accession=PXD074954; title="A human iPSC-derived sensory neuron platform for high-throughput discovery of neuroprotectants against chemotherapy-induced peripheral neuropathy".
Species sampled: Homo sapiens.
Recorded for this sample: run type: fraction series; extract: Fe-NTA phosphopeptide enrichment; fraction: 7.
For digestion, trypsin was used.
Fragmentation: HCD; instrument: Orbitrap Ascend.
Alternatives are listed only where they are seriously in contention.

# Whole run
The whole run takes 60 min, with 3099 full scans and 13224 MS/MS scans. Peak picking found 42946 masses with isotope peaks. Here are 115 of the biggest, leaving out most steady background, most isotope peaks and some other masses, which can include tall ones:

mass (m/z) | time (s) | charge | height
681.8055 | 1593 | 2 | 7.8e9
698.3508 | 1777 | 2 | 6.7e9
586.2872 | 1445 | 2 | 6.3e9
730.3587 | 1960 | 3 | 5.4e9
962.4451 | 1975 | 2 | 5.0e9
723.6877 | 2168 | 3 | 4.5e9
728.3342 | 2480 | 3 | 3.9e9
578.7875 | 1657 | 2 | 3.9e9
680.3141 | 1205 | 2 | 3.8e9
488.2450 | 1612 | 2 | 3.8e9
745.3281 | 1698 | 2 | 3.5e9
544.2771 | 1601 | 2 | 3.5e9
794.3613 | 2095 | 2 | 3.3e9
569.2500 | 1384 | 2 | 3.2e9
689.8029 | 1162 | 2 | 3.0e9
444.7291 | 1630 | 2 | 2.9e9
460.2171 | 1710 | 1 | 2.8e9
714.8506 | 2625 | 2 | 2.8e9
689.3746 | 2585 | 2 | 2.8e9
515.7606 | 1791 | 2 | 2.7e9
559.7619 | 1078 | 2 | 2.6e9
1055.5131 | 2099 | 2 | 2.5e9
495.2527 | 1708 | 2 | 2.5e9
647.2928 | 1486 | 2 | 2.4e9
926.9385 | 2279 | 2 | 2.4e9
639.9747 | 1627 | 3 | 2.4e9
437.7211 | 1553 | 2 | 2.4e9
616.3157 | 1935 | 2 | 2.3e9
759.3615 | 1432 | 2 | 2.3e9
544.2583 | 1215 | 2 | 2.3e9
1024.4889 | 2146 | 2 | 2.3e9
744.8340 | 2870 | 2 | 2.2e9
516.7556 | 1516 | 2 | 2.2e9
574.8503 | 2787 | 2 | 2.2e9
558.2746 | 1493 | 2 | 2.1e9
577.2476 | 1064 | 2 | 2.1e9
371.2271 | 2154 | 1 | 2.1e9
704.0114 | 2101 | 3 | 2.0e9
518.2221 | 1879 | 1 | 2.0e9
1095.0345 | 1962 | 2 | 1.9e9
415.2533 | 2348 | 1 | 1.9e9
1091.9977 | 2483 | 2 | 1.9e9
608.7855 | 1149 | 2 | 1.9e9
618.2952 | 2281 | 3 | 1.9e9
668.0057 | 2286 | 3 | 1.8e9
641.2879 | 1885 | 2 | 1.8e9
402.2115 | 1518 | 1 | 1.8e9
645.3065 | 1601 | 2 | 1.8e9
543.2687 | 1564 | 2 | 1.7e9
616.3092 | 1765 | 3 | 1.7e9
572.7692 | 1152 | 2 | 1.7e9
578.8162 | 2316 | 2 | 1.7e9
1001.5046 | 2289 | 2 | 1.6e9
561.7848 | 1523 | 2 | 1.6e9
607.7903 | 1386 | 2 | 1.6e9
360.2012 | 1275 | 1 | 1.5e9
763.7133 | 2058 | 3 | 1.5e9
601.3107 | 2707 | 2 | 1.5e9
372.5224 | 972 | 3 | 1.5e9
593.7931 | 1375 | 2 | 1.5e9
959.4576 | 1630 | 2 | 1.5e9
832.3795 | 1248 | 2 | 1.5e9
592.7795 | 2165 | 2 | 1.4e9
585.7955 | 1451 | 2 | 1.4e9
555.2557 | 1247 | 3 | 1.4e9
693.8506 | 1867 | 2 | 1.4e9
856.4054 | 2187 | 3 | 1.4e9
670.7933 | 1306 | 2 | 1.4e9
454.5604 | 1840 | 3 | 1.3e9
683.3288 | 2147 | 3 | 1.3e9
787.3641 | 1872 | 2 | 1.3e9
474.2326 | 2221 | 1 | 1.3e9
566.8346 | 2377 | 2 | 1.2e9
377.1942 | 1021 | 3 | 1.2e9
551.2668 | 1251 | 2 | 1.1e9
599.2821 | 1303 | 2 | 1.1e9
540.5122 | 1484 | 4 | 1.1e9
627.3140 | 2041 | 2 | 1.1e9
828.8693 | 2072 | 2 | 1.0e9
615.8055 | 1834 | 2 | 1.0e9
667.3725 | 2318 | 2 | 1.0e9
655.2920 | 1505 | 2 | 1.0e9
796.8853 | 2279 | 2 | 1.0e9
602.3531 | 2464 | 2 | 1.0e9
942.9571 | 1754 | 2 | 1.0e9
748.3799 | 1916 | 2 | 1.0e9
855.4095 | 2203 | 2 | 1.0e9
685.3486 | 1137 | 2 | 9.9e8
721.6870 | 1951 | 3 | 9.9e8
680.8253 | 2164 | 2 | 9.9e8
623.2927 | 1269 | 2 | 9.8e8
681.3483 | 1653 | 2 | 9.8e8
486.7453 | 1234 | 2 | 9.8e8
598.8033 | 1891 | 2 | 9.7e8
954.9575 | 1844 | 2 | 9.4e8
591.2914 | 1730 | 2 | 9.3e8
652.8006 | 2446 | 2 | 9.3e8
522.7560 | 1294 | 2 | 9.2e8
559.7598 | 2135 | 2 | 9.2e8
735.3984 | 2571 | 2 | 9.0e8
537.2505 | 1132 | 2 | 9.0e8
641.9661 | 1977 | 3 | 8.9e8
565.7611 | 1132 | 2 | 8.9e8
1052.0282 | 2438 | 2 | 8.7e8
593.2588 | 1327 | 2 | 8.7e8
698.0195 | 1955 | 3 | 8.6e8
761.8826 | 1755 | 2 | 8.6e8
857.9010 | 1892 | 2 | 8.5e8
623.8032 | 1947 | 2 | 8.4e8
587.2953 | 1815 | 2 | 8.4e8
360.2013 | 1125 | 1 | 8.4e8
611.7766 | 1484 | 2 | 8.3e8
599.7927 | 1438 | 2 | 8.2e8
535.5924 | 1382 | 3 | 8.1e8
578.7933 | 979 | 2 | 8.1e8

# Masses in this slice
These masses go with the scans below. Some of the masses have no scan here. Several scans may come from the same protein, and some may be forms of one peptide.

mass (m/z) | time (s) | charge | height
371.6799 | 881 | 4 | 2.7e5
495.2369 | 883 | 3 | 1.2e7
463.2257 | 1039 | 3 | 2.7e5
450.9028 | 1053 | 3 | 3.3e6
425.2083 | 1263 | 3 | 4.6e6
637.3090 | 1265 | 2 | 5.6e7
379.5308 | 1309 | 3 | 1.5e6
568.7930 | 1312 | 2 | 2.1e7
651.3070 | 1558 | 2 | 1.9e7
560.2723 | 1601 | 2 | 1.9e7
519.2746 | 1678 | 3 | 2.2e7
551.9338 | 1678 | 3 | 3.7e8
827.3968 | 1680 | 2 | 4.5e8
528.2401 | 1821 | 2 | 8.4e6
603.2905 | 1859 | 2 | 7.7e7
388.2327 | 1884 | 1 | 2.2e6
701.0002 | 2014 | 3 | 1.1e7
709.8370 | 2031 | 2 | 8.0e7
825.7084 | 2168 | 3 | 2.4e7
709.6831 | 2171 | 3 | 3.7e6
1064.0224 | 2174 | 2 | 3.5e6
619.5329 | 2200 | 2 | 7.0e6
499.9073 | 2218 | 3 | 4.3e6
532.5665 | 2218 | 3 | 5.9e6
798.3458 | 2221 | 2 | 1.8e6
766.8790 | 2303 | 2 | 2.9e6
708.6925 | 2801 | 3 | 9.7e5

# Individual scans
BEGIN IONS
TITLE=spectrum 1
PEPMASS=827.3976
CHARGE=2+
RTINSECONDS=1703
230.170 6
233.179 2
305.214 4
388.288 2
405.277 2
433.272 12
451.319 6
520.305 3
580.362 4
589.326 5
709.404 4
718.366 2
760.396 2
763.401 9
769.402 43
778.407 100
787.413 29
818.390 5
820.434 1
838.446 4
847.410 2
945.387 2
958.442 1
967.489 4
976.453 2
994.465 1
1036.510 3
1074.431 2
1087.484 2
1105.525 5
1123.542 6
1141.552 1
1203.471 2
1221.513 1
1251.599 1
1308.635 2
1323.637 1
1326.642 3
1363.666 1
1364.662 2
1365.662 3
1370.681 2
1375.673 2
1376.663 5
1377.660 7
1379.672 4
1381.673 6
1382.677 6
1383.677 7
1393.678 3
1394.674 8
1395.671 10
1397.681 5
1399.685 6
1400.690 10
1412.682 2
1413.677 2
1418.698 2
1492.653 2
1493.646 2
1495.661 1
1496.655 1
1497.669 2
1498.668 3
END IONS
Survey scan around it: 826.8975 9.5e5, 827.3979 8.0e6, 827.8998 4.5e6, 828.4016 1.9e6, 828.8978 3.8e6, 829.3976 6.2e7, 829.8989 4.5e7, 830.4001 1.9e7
Fragment assignments: whole tag 305.214; a1 405.277; b1 433.272; y1 451.319; b2 520.305; y2 580.362; b3-H3PO4 589.326; y3 709.404; b4-H3PO4 718.366; prec-H3PO4++ 778.407; prec-H2O++ 818.390; y4-H2O 820.434; y4 838.446; b5-H3PO4 847.410; b5 945.387; y5 967.489; b6-H3PO4 976.453; y6-H3PO4 1036.510; b6 1074.431; y7-H3PO4 1123.542; b7 1203.471; y7 1221.513
Best match: (tmtpro)-QSS(ph)EEEEK(tmtpro)
Reliability: 98%
From: Zinc transporter SLC39A7 (SLC39A7, Q92504)

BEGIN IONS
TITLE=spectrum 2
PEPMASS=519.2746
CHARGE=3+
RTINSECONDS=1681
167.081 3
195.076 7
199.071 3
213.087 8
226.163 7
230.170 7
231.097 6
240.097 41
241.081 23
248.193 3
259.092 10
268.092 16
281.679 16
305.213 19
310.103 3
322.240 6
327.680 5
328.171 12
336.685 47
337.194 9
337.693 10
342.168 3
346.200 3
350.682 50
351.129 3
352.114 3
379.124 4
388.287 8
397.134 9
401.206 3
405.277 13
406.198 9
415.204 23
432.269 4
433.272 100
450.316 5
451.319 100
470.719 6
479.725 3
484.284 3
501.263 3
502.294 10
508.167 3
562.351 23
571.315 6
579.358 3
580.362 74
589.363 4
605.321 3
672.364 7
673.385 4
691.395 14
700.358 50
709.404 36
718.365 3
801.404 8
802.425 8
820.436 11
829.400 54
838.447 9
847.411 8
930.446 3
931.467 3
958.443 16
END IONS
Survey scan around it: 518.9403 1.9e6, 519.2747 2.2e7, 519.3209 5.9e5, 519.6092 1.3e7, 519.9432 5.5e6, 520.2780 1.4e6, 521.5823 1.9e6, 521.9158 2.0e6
Relative to scan 1, the neutral mass is about 97.98 Da lighter. Shared peaks include that scan's b1, y1, y2, y3 and y4. Moved by the same mass: that scan's b5 to 847.411.
Fragment assignments: y1++ 226.163; int(EE-CO) 231.097; int(EE-H2O) 241.081; int(EE) 259.092; y2-H2O++ 281.679; whole tag 305.213; y3-H2O++ 346.200; a1 405.277; b1 433.272; y1 451.319; b2-H2O 484.284; b2 502.294; y2-H2O 562.351; b3-H2O 571.315; y2 580.362; y3-H2O 691.395; b4-H2O 700.358; y3 709.404; b4 718.365; y4-H2O 820.436; b5-H2O 829.400; y4 838.447; b5 847.411; b6-H2O 958.443
Best match: (tmtpro)-QS(-h2o)SEEEEK(tmtpro)
Reliability: 85%
Next best: none of these, 15%
From: Zinc transporter SLC39A7 (SLC39A7, Q92504)

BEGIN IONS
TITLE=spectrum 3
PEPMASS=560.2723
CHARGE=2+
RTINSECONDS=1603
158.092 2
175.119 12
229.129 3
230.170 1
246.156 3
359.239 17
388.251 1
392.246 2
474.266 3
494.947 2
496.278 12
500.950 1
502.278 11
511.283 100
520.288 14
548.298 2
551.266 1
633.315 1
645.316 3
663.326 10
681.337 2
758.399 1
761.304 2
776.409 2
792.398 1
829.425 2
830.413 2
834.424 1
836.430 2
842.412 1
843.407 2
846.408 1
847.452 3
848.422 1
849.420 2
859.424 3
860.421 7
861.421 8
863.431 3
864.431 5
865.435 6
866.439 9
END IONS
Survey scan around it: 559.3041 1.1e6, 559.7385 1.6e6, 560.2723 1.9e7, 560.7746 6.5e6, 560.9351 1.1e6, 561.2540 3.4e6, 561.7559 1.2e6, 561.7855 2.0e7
Fragment assignments: y1-NH3 158.092; y1 175.119; y2-NH3 229.129; y2 246.156; y3 359.239; b1 392.246; y4 474.266; prec-H3PO4++ 511.283; b3-H3PO4 548.298; prec-H2O++ 551.266; b4-H3PO4 663.326; b4 761.304; b5-H3PO4 776.409; b6-H3PO4 847.452
Best match: (tmtpro)-SSS(ph)DIAR
Reliability: 40%
Next best: (tmtpro)-SSS(ph)DLAR, 40%; (tmtpro)-SS(ph)SDIAR, 20%
From: Polyhomeotic-like protein 1 (PHC1, P78364) (or a close relative)

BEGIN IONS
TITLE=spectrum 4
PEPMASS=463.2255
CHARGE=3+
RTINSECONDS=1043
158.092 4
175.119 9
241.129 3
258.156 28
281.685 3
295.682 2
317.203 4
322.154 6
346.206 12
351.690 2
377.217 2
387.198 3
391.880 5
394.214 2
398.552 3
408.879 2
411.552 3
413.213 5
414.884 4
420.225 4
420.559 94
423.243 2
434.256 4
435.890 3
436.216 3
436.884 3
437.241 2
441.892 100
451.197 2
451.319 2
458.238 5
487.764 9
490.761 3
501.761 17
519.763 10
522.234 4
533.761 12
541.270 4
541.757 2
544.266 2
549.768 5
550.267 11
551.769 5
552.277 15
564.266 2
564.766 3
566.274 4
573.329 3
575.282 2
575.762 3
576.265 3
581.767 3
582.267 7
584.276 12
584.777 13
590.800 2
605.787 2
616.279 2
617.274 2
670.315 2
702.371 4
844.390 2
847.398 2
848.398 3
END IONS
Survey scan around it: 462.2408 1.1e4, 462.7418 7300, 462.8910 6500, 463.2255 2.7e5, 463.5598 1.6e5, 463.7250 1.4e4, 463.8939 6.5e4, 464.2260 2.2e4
Fragment assignments: y1-NH3 158.092; y1 175.119; y2-CH4SO 258.156; b2++ 295.682; y2 322.154; b3-NH3++ 351.690; y3-CH4SO 387.198; b1 434.256; prec-CH4SO+++ 441.892; y3 451.197; y4-CH4SO 458.238; y4 522.234; b6++ 533.761; b2-NH3 573.329; b3-NH3 702.371
Best match: (tmtpro)-EREM(ox)AEM(ox)R
Reliability: 90%
From: Prelamin-A/C (LMNA, P02545)

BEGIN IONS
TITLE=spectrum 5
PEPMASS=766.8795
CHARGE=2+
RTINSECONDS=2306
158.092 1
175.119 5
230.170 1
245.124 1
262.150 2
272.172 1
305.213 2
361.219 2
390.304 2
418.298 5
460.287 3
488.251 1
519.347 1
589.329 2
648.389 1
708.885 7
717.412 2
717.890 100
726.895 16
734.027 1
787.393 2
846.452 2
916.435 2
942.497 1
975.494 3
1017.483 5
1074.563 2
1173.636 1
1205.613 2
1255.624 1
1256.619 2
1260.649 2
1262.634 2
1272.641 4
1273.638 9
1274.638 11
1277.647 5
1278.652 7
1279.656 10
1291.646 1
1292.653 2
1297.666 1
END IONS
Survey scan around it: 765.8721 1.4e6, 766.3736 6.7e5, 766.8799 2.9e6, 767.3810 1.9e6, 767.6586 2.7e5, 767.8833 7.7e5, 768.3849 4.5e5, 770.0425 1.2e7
Fragment assignments: y1-NH3 158.092; y1 175.119; y2-NH3 245.124; y2 262.150; whole tag 305.213; y3 361.219; a1 390.304; b1 418.298; y4 460.287; b2 519.347; y5 589.329; b3 648.389; b4-H3PO4 717.412; prec-H3PO4++ 717.890; y7-H3PO4 787.393; b5-H3PO4 846.452; y8-H3PO4 916.435; b6-H3PO4 975.494; y9-H3PO4 1017.483; b7-H3PO4 1074.563; b8-H3PO4 1173.636
Best match: (tmtpro)-ITES(ph)EEVVSR
Reliability: 99%
From: Prelamin-A/C (LMNA, P02545)

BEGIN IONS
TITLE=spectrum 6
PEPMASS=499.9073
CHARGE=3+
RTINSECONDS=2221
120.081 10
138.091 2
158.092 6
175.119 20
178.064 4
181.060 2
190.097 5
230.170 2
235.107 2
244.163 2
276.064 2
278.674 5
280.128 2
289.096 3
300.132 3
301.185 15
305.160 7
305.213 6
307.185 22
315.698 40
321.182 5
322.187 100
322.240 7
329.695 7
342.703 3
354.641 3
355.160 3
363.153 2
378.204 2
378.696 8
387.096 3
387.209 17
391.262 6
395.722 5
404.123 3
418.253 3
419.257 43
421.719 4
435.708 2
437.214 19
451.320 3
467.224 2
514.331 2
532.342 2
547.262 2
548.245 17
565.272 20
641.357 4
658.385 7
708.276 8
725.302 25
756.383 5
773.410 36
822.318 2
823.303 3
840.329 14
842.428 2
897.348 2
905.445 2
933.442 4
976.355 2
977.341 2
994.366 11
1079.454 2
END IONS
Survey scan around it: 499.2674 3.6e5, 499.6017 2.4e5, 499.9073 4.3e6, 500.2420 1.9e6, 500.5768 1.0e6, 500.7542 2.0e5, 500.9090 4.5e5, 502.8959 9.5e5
Fragment assignments: imm(F) 120.081; y1-NH3 158.092; y1 175.119; int(DC(cam)) 276.064; int(C(cam)Q) 289.096; y2-NH3 305.160; whole tag 305.213; y2 322.187; y5-NH3++ 354.641; int(LS(-h2o)GD) 355.160; y5++ 363.153; a1 391.262; int(DC(cam)Q) 404.123; b1 419.257; y3 437.214; b2-H2O 514.331; b2 532.342; y4-H2O 547.262; y4-NH3 548.245; y4 565.272; b4-NH3 641.357; b4 658.385; y5-NH3 708.276; y5 725.302; b5-NH3 756.383; b5 773.410; y6-H2O 822.318; y6-NH3 823.303; y6 840.329; y7 897.348; a6 905.445; b6 933.442; y9 1079.454
Best match: (tmtpro)-NLS(-h2o)GDC(cam)QDFR
Reliability: 90%
From: Microtubule-actin cross-linking factor 1, isoforms 6/7 (MACF1, O94854)

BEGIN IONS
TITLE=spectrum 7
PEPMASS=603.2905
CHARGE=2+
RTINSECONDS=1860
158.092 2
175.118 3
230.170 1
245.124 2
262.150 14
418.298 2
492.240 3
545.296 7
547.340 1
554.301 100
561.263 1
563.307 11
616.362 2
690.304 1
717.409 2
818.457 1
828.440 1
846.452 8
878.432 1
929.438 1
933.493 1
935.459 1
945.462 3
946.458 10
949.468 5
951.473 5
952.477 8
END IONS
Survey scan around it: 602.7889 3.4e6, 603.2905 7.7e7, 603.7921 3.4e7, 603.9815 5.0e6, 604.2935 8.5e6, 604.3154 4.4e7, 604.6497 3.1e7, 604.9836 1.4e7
Fragment assignments: y1-NH3 158.092; y1 175.118; y2-NH3 245.124; y2 262.150; b1 418.298; y4 492.240; b2 547.340; prec-H3PO4++ 554.301; y5-H3PO4 561.263; b3-H3PO4 616.362; y6-H3PO4 690.304; b4-H3PO4 717.409; b5-H3PO4 846.452
Best match: (tmtpro)-LES(ph)TESR
Reliability: 98%
From: Prelamin-A/C (LMNA, P02545)

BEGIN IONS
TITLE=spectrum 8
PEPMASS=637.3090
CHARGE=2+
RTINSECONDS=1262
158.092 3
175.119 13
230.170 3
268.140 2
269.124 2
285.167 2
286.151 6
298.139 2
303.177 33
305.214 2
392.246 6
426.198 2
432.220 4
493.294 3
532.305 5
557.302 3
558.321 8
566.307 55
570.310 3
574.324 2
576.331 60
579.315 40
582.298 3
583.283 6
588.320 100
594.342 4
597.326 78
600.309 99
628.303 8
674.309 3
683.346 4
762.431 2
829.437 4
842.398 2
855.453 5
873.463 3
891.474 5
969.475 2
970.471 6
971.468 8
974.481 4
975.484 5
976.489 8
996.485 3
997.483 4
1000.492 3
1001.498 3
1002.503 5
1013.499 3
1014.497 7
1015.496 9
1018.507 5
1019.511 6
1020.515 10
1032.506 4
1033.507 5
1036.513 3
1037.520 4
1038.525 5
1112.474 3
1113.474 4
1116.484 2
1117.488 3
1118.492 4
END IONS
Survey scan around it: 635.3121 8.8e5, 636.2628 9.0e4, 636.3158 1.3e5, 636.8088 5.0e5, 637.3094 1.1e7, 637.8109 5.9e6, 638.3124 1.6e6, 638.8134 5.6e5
Fragment assignments: y1-NH3 158.092; y1 175.119; y2-H2O 285.167; y2-NH3 286.151; int(PAE) 298.139; y2 303.177; whole tag 305.214; b1 392.246; int(PAEQ) 426.198; y3 432.220; b2 493.294; b3-H3PO4 576.331; y5-H2O 582.298; y5-NH3 583.283; prec-H3PO4++ 588.320; y5 600.309; prec-H2O++ 628.303; b3 674.309; y6-H3PO4 683.346; b5 842.398; b6-H3PO4 873.463
Best match: (tmtpro)-STT(ph)PAEQR
Reliability: 99%
From: Isoform B of Membrane cofactor protein (CD46, P15529-2) (or a close relative)

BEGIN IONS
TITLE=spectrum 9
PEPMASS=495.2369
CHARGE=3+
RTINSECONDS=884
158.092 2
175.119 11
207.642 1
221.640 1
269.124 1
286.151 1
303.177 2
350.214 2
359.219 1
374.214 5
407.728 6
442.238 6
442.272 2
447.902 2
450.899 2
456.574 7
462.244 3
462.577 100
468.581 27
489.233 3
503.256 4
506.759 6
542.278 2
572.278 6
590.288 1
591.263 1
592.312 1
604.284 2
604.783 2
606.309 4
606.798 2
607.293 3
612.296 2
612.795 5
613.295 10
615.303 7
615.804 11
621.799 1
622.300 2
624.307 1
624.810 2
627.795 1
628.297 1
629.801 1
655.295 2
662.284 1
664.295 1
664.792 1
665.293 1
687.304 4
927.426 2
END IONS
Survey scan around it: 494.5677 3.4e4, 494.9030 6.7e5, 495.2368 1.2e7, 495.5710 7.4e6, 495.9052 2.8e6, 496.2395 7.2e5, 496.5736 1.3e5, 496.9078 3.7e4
Fragment assignments: y1-NH3 158.092; y1 175.119; b1++ 221.640; y2-NH3 286.151; y2 303.177; b3++ 350.214; y3 374.214; b4++ 407.728; b5-H3PO4++ 442.238; b1 442.272; prec-H3PO4+++ 462.577; prec-H2O+++ 489.233; y4 503.256; b6-H3PO4++ 506.759; b7-H3PO4++ 542.278; y5-H3PO4 572.278; b7++ 591.263; b8-H3PO4++ 606.309; b8++ 655.295; y6-H3PO4 687.304
Best match: (tmtpro)-HTRDS(ph)EAQR
Reliability: 98%
From: Stomatin (STOM, P27105)

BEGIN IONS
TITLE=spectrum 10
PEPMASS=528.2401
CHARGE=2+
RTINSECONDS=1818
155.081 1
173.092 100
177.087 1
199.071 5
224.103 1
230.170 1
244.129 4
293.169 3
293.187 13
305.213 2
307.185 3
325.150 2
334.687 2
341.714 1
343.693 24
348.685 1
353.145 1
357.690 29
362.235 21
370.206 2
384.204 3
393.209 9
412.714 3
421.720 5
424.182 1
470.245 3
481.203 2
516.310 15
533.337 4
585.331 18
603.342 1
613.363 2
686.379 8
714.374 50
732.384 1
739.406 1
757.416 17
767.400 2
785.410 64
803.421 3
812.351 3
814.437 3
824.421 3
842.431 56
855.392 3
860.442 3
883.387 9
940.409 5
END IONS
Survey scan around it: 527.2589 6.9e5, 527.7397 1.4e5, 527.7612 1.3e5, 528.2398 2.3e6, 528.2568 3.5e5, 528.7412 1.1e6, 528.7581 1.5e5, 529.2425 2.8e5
Fragment assignments: y2-H2O 155.081; y2 173.092; y3 244.129; whole tag 305.213; b1 362.235; b3 516.310; b4-H3PO4 585.331; b5-H3PO4 714.374; b6-H3PO4 785.410; b5 812.351; b7-H3PO4 842.431; a6 855.392; b6 883.387; b7 940.409
Best match: (tmtpro)-GPGS(ph)EAGP
Reliability: 99%
From: Catechol O-methyltransferase (COMT, P21964)

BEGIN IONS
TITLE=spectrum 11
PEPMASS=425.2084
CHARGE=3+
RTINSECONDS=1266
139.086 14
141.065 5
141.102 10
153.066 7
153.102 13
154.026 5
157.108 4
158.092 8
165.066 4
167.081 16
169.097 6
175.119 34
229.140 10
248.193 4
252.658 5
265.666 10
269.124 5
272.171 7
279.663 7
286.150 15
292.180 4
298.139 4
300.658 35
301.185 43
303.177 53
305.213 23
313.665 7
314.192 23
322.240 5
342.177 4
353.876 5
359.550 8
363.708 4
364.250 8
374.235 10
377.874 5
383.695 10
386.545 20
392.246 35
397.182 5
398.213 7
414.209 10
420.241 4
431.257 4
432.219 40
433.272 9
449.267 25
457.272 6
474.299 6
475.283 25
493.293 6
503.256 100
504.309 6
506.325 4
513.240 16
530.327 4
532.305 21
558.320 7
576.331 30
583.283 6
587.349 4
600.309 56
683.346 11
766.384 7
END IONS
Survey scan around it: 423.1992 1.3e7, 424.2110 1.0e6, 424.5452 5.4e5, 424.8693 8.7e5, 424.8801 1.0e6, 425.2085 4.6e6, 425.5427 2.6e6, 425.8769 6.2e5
Same neutral mass as scan 8, at another charge and at about the same time. The peaks in common include scan 8's b1, b2, y1, y2, y3 and y5.
Fragment assignments: int(PA-CO) 141.102; y1-H2O 157.108; y1-NH3 158.092; int(PA) 169.097; y1 175.119; y2-NH3 286.150; int(PAE) 298.139; y5++ 300.658; y2 303.177; whole tag 305.213; y6-H3PO4++ 342.177; a1 364.250; b1 392.246; y3-H2O 414.209; y3 432.219; b2-H2O 475.283; b2 493.293; y4 503.256; b3-H3PO4 576.331; y5-NH3 583.283; y5 600.309; y6-H3PO4 683.346
Best match: (tmtpro)-STT(ph)PAEQR
Reliability: 99%
From: Isoform B of Membrane cofactor protein (CD46, P15529-2) (or a close relative)

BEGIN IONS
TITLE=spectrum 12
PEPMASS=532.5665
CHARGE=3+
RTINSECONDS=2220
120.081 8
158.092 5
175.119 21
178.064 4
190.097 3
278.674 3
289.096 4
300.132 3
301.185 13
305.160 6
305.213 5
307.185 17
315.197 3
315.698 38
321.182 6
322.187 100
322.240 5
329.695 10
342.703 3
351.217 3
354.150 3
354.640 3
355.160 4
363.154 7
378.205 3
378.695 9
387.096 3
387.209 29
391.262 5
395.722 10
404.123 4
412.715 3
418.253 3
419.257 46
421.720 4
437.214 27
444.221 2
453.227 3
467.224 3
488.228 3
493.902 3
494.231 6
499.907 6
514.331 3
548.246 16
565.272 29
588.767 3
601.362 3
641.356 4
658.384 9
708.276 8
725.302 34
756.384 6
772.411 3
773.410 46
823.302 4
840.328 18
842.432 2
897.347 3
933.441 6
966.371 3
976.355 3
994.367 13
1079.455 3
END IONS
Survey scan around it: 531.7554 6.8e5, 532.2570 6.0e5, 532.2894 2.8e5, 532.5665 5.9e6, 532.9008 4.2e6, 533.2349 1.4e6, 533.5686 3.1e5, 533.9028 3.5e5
Relative to scan 6, the neutral mass is about 97.98 Da heavier. Shared peaks include that scan's y1, y2, y3, y4, y5, y5++, y6 and y7.
Fragment assignments: imm(F) 120.081; y1-NH3 158.092; y1 175.119; int(C(cam)Q) 289.096; y2-NH3 305.160; whole tag 305.213; y2 322.187; y5-H2O++ 354.150; y5-NH3++ 354.640; y5++ 363.154; a1 391.262; int(DC(cam)Q) 404.123; b1 419.257; y3 437.214; prec-H3PO4+++ 499.907; b2-H2O 514.331; y4-NH3 548.246; y4 565.272; b3-H3PO4 601.362; b4-H3PO4 658.384; y5-NH3 708.276; y5 725.302; b5-H3PO4 773.410; y6-NH3 823.302; y6 840.328; y7 897.347; b6-H3PO4 933.441; y8-H3PO4 966.371; y9-H3PO4 1079.455
Best match: (tmtpro)-NLS(ph)GDC(cam)QDFR
Reliability: 99%
From: Microtubule-actin cross-linking factor 1, isoforms 6/7 (MACF1, O94854)

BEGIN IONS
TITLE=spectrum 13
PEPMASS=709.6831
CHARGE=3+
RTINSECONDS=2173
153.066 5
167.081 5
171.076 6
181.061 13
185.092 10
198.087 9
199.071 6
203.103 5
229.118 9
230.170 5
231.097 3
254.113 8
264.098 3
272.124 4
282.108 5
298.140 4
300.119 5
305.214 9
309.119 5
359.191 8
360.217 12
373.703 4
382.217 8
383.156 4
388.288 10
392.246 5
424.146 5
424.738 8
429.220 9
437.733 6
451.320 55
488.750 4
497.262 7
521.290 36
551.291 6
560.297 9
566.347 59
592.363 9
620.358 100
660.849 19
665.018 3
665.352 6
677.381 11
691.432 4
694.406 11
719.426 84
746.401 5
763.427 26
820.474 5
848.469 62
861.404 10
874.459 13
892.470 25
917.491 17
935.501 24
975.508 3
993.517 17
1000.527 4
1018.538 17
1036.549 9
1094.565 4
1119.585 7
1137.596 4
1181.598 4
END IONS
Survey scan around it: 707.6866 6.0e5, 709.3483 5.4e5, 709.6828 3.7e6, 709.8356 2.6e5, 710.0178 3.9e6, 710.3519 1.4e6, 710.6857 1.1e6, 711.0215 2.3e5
Fragment assignments: int(TT-H2O) 185.092; int(TT) 203.103; int(EV) 229.118; int(TE) 231.097; whole tag 305.214; y4-H3PO4++ 382.217; b1 392.246; y1 451.320; y6-H3PO4++ 497.262; b2 521.290; y2 566.347; a3 592.363; b3 620.358; y3-NH3 677.381; a4 691.432; y3 694.406; b4 719.426; y4-H3PO4 763.427; a5 820.474; b5 848.469; y4 861.404; y5-H3PO4 892.470; b6-H2O 917.491; b6 935.501; y6-H3PO4 993.517; b7-H2O 1018.538; b7 1036.549; y7-H3PO4 1094.565; b8-H2O 1119.585; b8 1137.596; y8-H3PO4 1181.598
Best match: (tmtpro)-SEVVESTTES(ph)QDK(tmtpro)
Reliability: 99%
From: Telomere-associated protein RIF1 (RIF1, Q5UIP0)

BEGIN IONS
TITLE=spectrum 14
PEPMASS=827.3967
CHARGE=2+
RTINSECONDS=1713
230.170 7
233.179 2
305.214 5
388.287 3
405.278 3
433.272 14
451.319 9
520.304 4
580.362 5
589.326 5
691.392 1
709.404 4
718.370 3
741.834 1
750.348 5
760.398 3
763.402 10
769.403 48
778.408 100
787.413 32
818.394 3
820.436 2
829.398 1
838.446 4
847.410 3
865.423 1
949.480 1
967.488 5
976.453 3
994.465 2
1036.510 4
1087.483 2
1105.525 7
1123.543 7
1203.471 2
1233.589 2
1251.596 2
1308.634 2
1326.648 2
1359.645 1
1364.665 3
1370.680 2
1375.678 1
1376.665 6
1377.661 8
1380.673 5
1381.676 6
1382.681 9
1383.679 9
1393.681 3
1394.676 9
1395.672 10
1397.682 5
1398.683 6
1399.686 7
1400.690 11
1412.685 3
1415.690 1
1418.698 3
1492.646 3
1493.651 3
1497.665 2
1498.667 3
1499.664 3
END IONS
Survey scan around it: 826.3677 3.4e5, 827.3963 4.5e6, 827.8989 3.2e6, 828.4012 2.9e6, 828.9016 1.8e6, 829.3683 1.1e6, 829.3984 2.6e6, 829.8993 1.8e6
The same precursor as scan 1 and at about the same time. Shared peaks include that scan's b1, b2, b7, y1, y2, y3, y4 and y5.
Fragment assignments: whole tag 305.214; a1 405.278; b1 433.272; y1 451.319; b2 520.304; y2 580.362; b3-H3PO4 589.326; y3-H2O 691.392; y3 709.404; b4-H3PO4 718.370; prec-H3PO4++ 778.408; prec-H2O++ 818.394; y4-H2O 820.436; y4 838.446; b5-H3PO4 847.410; y5-H2O 949.480; y5 967.488; b6-H3PO4 976.453; y6-H3PO4 1036.510; y7-H3PO4 1123.543; b7 1203.471
Best match: (tmtpro)-QSS(ph)EEEEK(tmtpro)
Reliability: 99%
From: Zinc transporter SLC39A7 (SLC39A7, Q92504)

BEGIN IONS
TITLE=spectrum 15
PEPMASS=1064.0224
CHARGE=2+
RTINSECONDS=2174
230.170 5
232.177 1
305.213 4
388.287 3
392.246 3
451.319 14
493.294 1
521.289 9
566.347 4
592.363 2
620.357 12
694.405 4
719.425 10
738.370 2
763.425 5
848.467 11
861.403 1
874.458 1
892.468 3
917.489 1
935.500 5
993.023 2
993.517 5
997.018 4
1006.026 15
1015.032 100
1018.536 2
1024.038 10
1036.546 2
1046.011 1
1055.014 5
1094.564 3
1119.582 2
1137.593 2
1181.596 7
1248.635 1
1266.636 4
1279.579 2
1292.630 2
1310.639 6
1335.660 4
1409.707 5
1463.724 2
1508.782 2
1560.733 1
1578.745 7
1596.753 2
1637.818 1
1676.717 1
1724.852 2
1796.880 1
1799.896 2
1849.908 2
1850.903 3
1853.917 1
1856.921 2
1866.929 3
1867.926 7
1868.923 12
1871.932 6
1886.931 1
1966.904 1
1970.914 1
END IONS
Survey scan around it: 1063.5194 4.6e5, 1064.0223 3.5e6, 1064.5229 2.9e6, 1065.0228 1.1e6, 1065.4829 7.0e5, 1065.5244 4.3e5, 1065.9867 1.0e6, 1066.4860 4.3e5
The same neutral mass as scan 13, at another charge and at about the same time. Shared peaks include scan 13's b5, b6, b7, b8, y1, y2, y3 and y4.
Fragment assignments: whole tag 305.213; b1 392.246; y1 451.319; a2 493.294; b2 521.289; y2 566.347; a3 592.363; b3 620.357; y3 694.405; b4 719.425; y4-H3PO4 763.425; b5 848.467; y4 861.403; y5-H3PO4 892.468; b6-H2O 917.489; b6 935.500; y6-H3PO4 993.517; prec-H3PO4++ 1015.032; b7-H2O 1018.536; b7 1036.546; prec-H2O++ 1055.014; y7-H3PO4 1094.564; b8-H2O 1119.582; b8 1137.593; y8-H3PO4 1181.596; b9-H2O 1248.635; b9 1266.636; y8 1279.579; y9-H3PO4 1310.639; b10-H3PO4 1335.660; y10-H3PO4 1409.707; b11-H3PO4 1463.724; y11-H3PO4 1508.782; b12-H3PO4 1578.745; y12-H3PO4 1637.818; b12 1676.717
Best match: (tmtpro)-SEVVESTTES(ph)QDK(tmtpro)
Reliability: 99%
From: Telomere-associated protein RIF1 (RIF1, Q5UIP0)

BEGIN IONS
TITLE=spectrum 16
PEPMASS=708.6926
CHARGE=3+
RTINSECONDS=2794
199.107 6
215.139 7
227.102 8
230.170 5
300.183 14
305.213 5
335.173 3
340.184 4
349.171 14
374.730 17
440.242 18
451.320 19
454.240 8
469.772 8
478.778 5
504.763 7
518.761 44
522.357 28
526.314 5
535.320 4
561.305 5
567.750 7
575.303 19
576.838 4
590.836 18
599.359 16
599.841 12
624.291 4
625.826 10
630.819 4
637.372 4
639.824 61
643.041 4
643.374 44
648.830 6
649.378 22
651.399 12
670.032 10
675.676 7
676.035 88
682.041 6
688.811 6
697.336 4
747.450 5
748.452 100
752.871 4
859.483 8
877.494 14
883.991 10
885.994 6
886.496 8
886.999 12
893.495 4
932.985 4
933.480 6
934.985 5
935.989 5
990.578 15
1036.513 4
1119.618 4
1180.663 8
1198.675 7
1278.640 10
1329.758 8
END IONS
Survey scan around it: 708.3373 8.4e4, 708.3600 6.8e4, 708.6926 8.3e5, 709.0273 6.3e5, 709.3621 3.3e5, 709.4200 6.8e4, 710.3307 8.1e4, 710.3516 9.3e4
Fragment assignments: int(EP-CO) 199.107; int(EP) 227.102; whole tag 305.213; int(PLE) 340.184; b3-H3PO4++ 349.171; y4++ 374.730; y1 451.320; b5-H3PO4++ 454.240; b6-H3PO4++ 518.761; y2 522.357; b6++ 567.750; b7-H3PO4++ 575.303; b7++ 624.291; b8-H3PO4++ 639.824; y3 651.399; prec-H3PO4+++ 676.035; b8++ 688.811; b3-H3PO4 697.336; y4 748.452; b10-H3PO4++ 752.871; y5-H2O 859.483; y5 877.494; y6 990.578; b6-H3PO4 1036.513; y7 1119.618; b8-H3PO4 1278.640; y9 1329.758
Best match: (tmtpro)-S(ph)RS(ph)PLELEPEAK(tmtpro)
Reliability: 99%
From: DNA damage-binding protein 2 (DDB2, Q92466)

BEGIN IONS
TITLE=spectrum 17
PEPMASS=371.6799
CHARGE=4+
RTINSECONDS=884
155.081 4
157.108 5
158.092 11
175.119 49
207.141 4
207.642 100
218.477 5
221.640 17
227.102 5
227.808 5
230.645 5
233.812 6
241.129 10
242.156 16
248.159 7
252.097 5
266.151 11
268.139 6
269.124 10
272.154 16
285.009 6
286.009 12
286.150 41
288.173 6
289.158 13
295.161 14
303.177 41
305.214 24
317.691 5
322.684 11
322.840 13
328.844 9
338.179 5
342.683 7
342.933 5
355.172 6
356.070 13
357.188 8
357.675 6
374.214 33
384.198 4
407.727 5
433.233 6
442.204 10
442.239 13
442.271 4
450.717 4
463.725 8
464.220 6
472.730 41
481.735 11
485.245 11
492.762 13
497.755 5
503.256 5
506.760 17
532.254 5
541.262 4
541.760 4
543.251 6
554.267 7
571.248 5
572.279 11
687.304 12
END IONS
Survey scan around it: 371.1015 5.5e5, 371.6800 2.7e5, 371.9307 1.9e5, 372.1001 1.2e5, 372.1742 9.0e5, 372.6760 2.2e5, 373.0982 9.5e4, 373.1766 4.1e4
Same neutral mass as scan 9, in a different charge state and at about the same time. Shared peaks include scan 9's b1, b1++, b4++, y1, y2, y3 and y4.
Fragment assignments: y1-H2O 157.108; y1-NH3 158.092; y1 175.119; b1++ 221.640; b3+++ 233.812; b4+++ 272.154; y2-NH3 286.150; y2 303.177; whole tag 305.214; y3-NH3 357.188; y3 374.214; b4++ 407.727; b5-H3PO4++ 442.239; b1 442.271; y8-H3PO4++ 472.730; y4-H2O 485.245; y4 503.256; b6-H3PO4++ 506.760; y5-H3PO4 572.279; y6-H3PO4 687.304
Best match: (tmtpro)-HTRDS(ph)EAQR
Reliability: 95%
From: Stomatin (STOM, P27105)

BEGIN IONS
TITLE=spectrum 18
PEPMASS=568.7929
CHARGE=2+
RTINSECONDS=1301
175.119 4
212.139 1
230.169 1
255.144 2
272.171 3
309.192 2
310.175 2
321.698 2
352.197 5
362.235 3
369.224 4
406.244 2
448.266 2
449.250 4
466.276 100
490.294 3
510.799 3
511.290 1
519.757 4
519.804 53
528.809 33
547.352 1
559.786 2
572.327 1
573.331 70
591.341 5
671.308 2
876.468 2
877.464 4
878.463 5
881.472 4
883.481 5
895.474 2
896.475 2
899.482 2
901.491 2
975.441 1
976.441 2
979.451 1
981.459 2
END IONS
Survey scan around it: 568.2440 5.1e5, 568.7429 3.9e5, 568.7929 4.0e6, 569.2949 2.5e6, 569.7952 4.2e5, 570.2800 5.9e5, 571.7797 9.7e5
Fragment assignments: y1 175.119; y2-NH3 255.144; y2 272.171; y3-NH3 352.197; b1 362.235; y3 369.224; y4-H2O 448.266; y4-NH3 449.250; y4 466.276; b2 490.294; prec-H3PO4++ 519.804; prec-H2O++ 559.786; b3-H3PO4 573.331; b3 671.308
Best match: (tmtpro)-GQT(ph)PPPR
Reliability: 99%
From: Serine/threonine-protein kinase LATS1 (LATS1, O95835)

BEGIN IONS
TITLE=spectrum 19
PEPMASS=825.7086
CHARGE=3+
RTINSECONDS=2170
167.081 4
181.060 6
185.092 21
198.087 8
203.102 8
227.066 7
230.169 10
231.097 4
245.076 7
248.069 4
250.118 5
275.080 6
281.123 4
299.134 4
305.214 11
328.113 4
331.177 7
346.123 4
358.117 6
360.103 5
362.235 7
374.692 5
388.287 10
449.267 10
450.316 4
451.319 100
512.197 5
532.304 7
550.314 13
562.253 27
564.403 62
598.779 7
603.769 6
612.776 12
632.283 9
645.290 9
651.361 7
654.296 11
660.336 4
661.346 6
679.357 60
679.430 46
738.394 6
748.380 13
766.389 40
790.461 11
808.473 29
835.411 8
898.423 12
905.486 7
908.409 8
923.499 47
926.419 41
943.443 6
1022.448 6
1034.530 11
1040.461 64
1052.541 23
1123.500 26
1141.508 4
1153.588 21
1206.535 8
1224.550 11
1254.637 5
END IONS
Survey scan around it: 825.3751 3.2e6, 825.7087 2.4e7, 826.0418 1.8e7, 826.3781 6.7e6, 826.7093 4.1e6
Fragment assignments: int(TT-H2O) 185.092; int(TT) 203.102; int(ED-H2O) 227.066; int(TE) 231.097; int(ED) 245.076; int(SC(cam)) 248.069; int(C(cam)N) 275.080; whole tag 305.214; int(TED-H2O) 328.113; int(TED) 346.123; int(DED) 360.103; b1 362.235; b2 449.267; y1 451.319; b3-H2O 532.304; b3 550.314; y2 564.403; a4 651.361; b4-H2O 661.346; b4 679.357; y3 679.430; a5 738.394; b5-H2O 748.380; b5 766.389; y4-H2O 790.461; y4 808.473; a6 898.423; y5-H2O 905.486; b6-H2O 908.409; y5 923.499; b6 926.419; b7-H2O 1022.448; y6-H2O 1034.530; b7 1040.461; y6 1052.541; b8-H3PO4 1123.500; y7 1153.588; b9-H3PO4 1224.550; y8 1254.637
Best match: (tmtpro)-GSTESC(cam)NT(ph)TTEDEDLK(tmtpro)
Reliability: 85%
Next best: (tmtpro)-GSTESC(cam)NTT(ph)TEDEDLK(tmtpro), 10%
The fragments leave the site open.
From: Calcium/calmodulin-dependent protein kinase type II subunit gamma (CAMK2G, Q13555)

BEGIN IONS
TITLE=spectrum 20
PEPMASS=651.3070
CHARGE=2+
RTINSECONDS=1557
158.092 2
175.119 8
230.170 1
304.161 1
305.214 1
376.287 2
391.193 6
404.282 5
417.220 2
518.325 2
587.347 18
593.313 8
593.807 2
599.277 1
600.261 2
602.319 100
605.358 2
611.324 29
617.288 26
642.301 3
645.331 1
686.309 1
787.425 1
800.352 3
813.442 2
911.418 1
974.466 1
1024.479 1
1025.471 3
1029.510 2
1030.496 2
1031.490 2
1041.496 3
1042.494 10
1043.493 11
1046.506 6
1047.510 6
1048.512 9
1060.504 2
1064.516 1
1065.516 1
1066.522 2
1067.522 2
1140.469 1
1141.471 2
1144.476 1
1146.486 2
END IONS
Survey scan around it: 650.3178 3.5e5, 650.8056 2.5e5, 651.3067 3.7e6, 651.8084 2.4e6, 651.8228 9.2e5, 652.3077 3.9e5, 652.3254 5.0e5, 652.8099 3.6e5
Fragment assignments: y1-NH3 158.092; y1 175.119; y2 304.161; whole tag 305.214; a1 376.287; y3 391.193; b1 404.282; b2 518.325; b3-H3PO4 587.347; y5-H2O 599.277; y5-NH3 600.261; prec-H3PO4++ 602.319; y5 617.288; prec-H2O++ 642.301; y6-H3PO4 686.309; y7-H3PO4 800.352; b5-H3PO4 813.442; b5 911.418; b7-H3PO4 1029.510
Best match: (tmtpro)-VNS(ph)PESER
Reliability: 99%
From: Tau-tubulin kinase 1 (TTBK1, Q5TCY1)

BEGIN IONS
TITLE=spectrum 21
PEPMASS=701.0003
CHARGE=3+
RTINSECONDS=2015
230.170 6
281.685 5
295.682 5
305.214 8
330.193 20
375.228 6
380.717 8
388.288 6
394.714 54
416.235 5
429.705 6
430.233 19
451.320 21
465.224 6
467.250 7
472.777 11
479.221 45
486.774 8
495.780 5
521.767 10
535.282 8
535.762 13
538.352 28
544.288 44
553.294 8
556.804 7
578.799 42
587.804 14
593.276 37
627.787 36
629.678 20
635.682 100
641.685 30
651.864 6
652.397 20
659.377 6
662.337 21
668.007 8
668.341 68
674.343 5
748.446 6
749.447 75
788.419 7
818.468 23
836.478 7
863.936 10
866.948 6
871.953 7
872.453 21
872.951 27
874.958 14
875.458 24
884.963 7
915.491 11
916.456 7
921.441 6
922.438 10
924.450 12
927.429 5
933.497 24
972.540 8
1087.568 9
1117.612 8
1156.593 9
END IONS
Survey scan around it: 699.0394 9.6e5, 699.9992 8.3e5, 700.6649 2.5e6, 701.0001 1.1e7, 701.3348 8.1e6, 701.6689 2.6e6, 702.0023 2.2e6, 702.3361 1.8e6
Fragment assignments: b2++ 295.682; whole tag 305.214; b3-H3PO4++ 330.193; y4++ 375.228; b4-H3PO4++ 394.714; b5-H3PO4++ 430.233; y1 451.320; y6-H3PO4++ 467.250; b5++ 479.221; b6-H3PO4++ 486.774; b6++ 535.762; y2 538.352; b7-H3PO4++ 544.288; b7++ 593.276; b8-H3PO4++ 627.787; y3 652.397; b3-H3PO4 659.377; prec-H3PO4+++ 668.341; y4 749.447; b4-H3PO4 788.419; y5-H3PO4 818.468; y6-H3PO4 933.497; b6-H3PO4 972.540; b7-H3PO4 1087.568; y8-H3PO4 1117.612
Best match: (tmtpro)-RES(ph)EALDS(ph)PNSK(tmtpro)
Reliability: 99%
From: Ataxin-1-like (ATXN1L, P0C7T5)

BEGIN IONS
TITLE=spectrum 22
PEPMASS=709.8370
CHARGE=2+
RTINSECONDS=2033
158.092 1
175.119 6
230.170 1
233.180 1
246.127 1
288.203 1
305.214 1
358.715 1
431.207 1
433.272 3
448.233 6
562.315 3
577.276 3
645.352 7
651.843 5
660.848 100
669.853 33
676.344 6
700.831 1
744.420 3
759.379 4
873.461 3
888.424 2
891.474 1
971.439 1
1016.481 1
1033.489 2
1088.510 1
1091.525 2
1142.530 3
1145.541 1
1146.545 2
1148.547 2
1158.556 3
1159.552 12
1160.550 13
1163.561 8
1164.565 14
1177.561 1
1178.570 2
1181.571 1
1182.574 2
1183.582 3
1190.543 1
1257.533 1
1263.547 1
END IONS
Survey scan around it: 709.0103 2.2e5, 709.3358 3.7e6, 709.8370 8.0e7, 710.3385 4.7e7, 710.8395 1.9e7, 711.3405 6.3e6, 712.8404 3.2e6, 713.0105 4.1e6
Fragment assignments: y1-NH3 158.092; y1 175.119; y2 288.203; whole tag 305.214; y3-NH3 431.207; b1 433.272; y3 448.233; b2 562.315; y4 577.276; b3-H3PO4 645.352; prec-H3PO4++ 660.848; y5 676.344; prec-H2O++ 700.831; b4-H3PO4 744.420; y6-H3PO4 759.379; b5-H3PO4 873.461; y7-H3PO4 888.424; b5 971.439; b6-H3PO4 1033.489
Best match: (tmtpro)-QET(ph)VEC(cam)LR
Reliability: 99%
From: Calcium/calmodulin-dependent protein kinase type II subunit gamma (CAMK2G, Q13555)

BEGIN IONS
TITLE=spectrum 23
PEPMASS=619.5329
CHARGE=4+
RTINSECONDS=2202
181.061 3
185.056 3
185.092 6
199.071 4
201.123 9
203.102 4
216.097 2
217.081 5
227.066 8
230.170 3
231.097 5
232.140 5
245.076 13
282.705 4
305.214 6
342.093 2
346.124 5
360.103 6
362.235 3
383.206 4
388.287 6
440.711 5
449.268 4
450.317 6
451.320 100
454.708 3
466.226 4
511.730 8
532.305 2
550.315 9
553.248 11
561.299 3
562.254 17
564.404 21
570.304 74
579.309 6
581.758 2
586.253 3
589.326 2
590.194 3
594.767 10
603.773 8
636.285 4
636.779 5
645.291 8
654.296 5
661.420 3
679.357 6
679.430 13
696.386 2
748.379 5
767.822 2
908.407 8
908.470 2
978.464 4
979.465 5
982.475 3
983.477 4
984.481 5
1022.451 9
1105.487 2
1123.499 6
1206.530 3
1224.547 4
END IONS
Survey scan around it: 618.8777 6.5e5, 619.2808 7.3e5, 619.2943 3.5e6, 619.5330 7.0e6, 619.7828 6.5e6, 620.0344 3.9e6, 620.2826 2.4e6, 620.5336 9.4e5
The same neutral mass as scan 19, at another charge. A modification may sit on another residue here, which would move the fragments between the two sites. Shared peaks include scan 19's b1, b2, b3, b4, y1, y2 and y3.
Fragment assignments: y2++ 282.705; whole tag 305.214; int(DED-H2O) 342.093; int(TED) 346.124; int(DED) 360.103; b1 362.235; b2 449.268; y1 451.320; b3-H2O 532.305; b3 550.315; y2 564.404; y3-H2O 661.420; b4 679.357; y3 679.430; b5-H3PO4 748.379; b6-H3PO4 908.407; b7-H3PO4 1022.451; b8-H3PO4 1123.499; b9-H3PO4 1224.547
Best match: (tmtpro)-GSTES(ph)C(cam)NTTTEDEDLK(tmtpro)
Reliability: 99%
From: Calcium/calmodulin-dependent protein kinase type II subunit gamma (CAMK2G, Q13555)

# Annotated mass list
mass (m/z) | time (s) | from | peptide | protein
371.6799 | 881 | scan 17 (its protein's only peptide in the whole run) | (tmtpro)-HTRDS(ph)EAQR | STOM (rests on one peptide)
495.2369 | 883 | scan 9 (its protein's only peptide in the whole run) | (tmtpro)-HTRDS(ph)EAQR | STOM (rests on one peptide)
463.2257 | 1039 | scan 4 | (tmtpro)-EREM(ox)AEM(ox)R | LMNA
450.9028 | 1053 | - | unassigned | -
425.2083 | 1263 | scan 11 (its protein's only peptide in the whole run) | (tmtpro)-STT(ph)PAEQR | CD46 (or a close relative) (rests on one peptide)
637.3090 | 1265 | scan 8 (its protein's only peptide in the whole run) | (tmtpro)-STT(ph)PAEQR | CD46 (or a close relative) (rests on one peptide)
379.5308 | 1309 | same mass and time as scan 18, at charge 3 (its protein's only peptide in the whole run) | (tmtpro)-GQT(ph)PPPR | LATS1 (rests on one peptide)
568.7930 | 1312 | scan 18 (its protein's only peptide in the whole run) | (tmtpro)-GQT(ph)PPPR | LATS1 (rests on one peptide)
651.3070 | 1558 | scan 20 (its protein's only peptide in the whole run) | (tmtpro)-VNS(ph)PESER | TTBK1 (rests on one peptide)
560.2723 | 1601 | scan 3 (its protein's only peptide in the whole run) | (tmtpro)-SSS(ph)DIAR (site uncertain) | PHC1 (or a close relative) (rests on one peptide)
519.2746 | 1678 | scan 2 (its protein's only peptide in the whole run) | (tmtpro)-QS(-h2o)SEEEEK(tmtpro) | SLC39A7 (rests on one peptide)
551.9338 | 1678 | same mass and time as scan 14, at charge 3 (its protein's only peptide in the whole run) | (tmtpro)-QSS(ph)EEEEK(tmtpro) | SLC39A7 (rests on one peptide)
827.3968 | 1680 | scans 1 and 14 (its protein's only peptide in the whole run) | (tmtpro)-QSS(ph)EEEEK(tmtpro) | SLC39A7 (rests on one peptide)
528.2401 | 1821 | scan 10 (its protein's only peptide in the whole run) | (tmtpro)-GPGS(ph)EAGP | COMT (rests on one peptide)
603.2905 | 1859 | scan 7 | (tmtpro)-LES(ph)TESR | LMNA
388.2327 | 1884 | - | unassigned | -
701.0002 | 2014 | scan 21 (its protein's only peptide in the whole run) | (tmtpro)-RES(ph)EALDS(ph)PNSK(tmtpro) | ATXN1L (rests on one peptide)
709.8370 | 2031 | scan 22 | (tmtpro)-QET(ph)VEC(cam)LR | CAMK2G
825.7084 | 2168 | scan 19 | (tmtpro)-GSTESC(cam)NT(ph)TTEDEDLK(tmtpro) (site uncertain) | CAMK2G
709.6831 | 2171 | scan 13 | (tmtpro)-SEVVESTTES(ph)QDK(tmtpro) | RIF1
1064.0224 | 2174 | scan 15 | (tmtpro)-SEVVESTTES(ph)QDK(tmtpro) | RIF1
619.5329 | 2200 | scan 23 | (tmtpro)-GSTES(ph)C(cam)NTTTEDEDLK(tmtpro) | CAMK2G
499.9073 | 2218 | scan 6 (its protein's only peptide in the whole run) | (tmtpro)-NLS(-h2o)GDC(cam)QDFR | MACF1 (rests on one peptide)
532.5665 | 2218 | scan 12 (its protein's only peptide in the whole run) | (tmtpro)-NLS(ph)GDC(cam)QDFR | MACF1 (rests on one peptide)
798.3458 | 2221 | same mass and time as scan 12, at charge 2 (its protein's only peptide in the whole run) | (tmtpro)-NLS(ph)GDC(cam)QDFR | MACF1 (rests on one peptide)
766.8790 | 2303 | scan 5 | (tmtpro)-ITES(ph)EEVVSR | LMNA
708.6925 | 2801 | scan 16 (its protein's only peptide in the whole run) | (tmtpro)-S(ph)RS(ph)PLELEPEAK(tmtpro) | DDB2 (rests on one peptide)

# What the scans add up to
- Scans 4, 5 and 7: 3 peptides of Prelamin-A/C (LMNA, P02545). These scans cover residues 63-72, 342-349 and 421-427 of its 664 residues.
- Scans 19, 22 and 23: 2 peptides of Calcium/calmodulin-dependent protein kinase type II subunit gamma (CAMK2G, Q13555). These scans cover residues 285-292 and 380-395 of its 558 residues.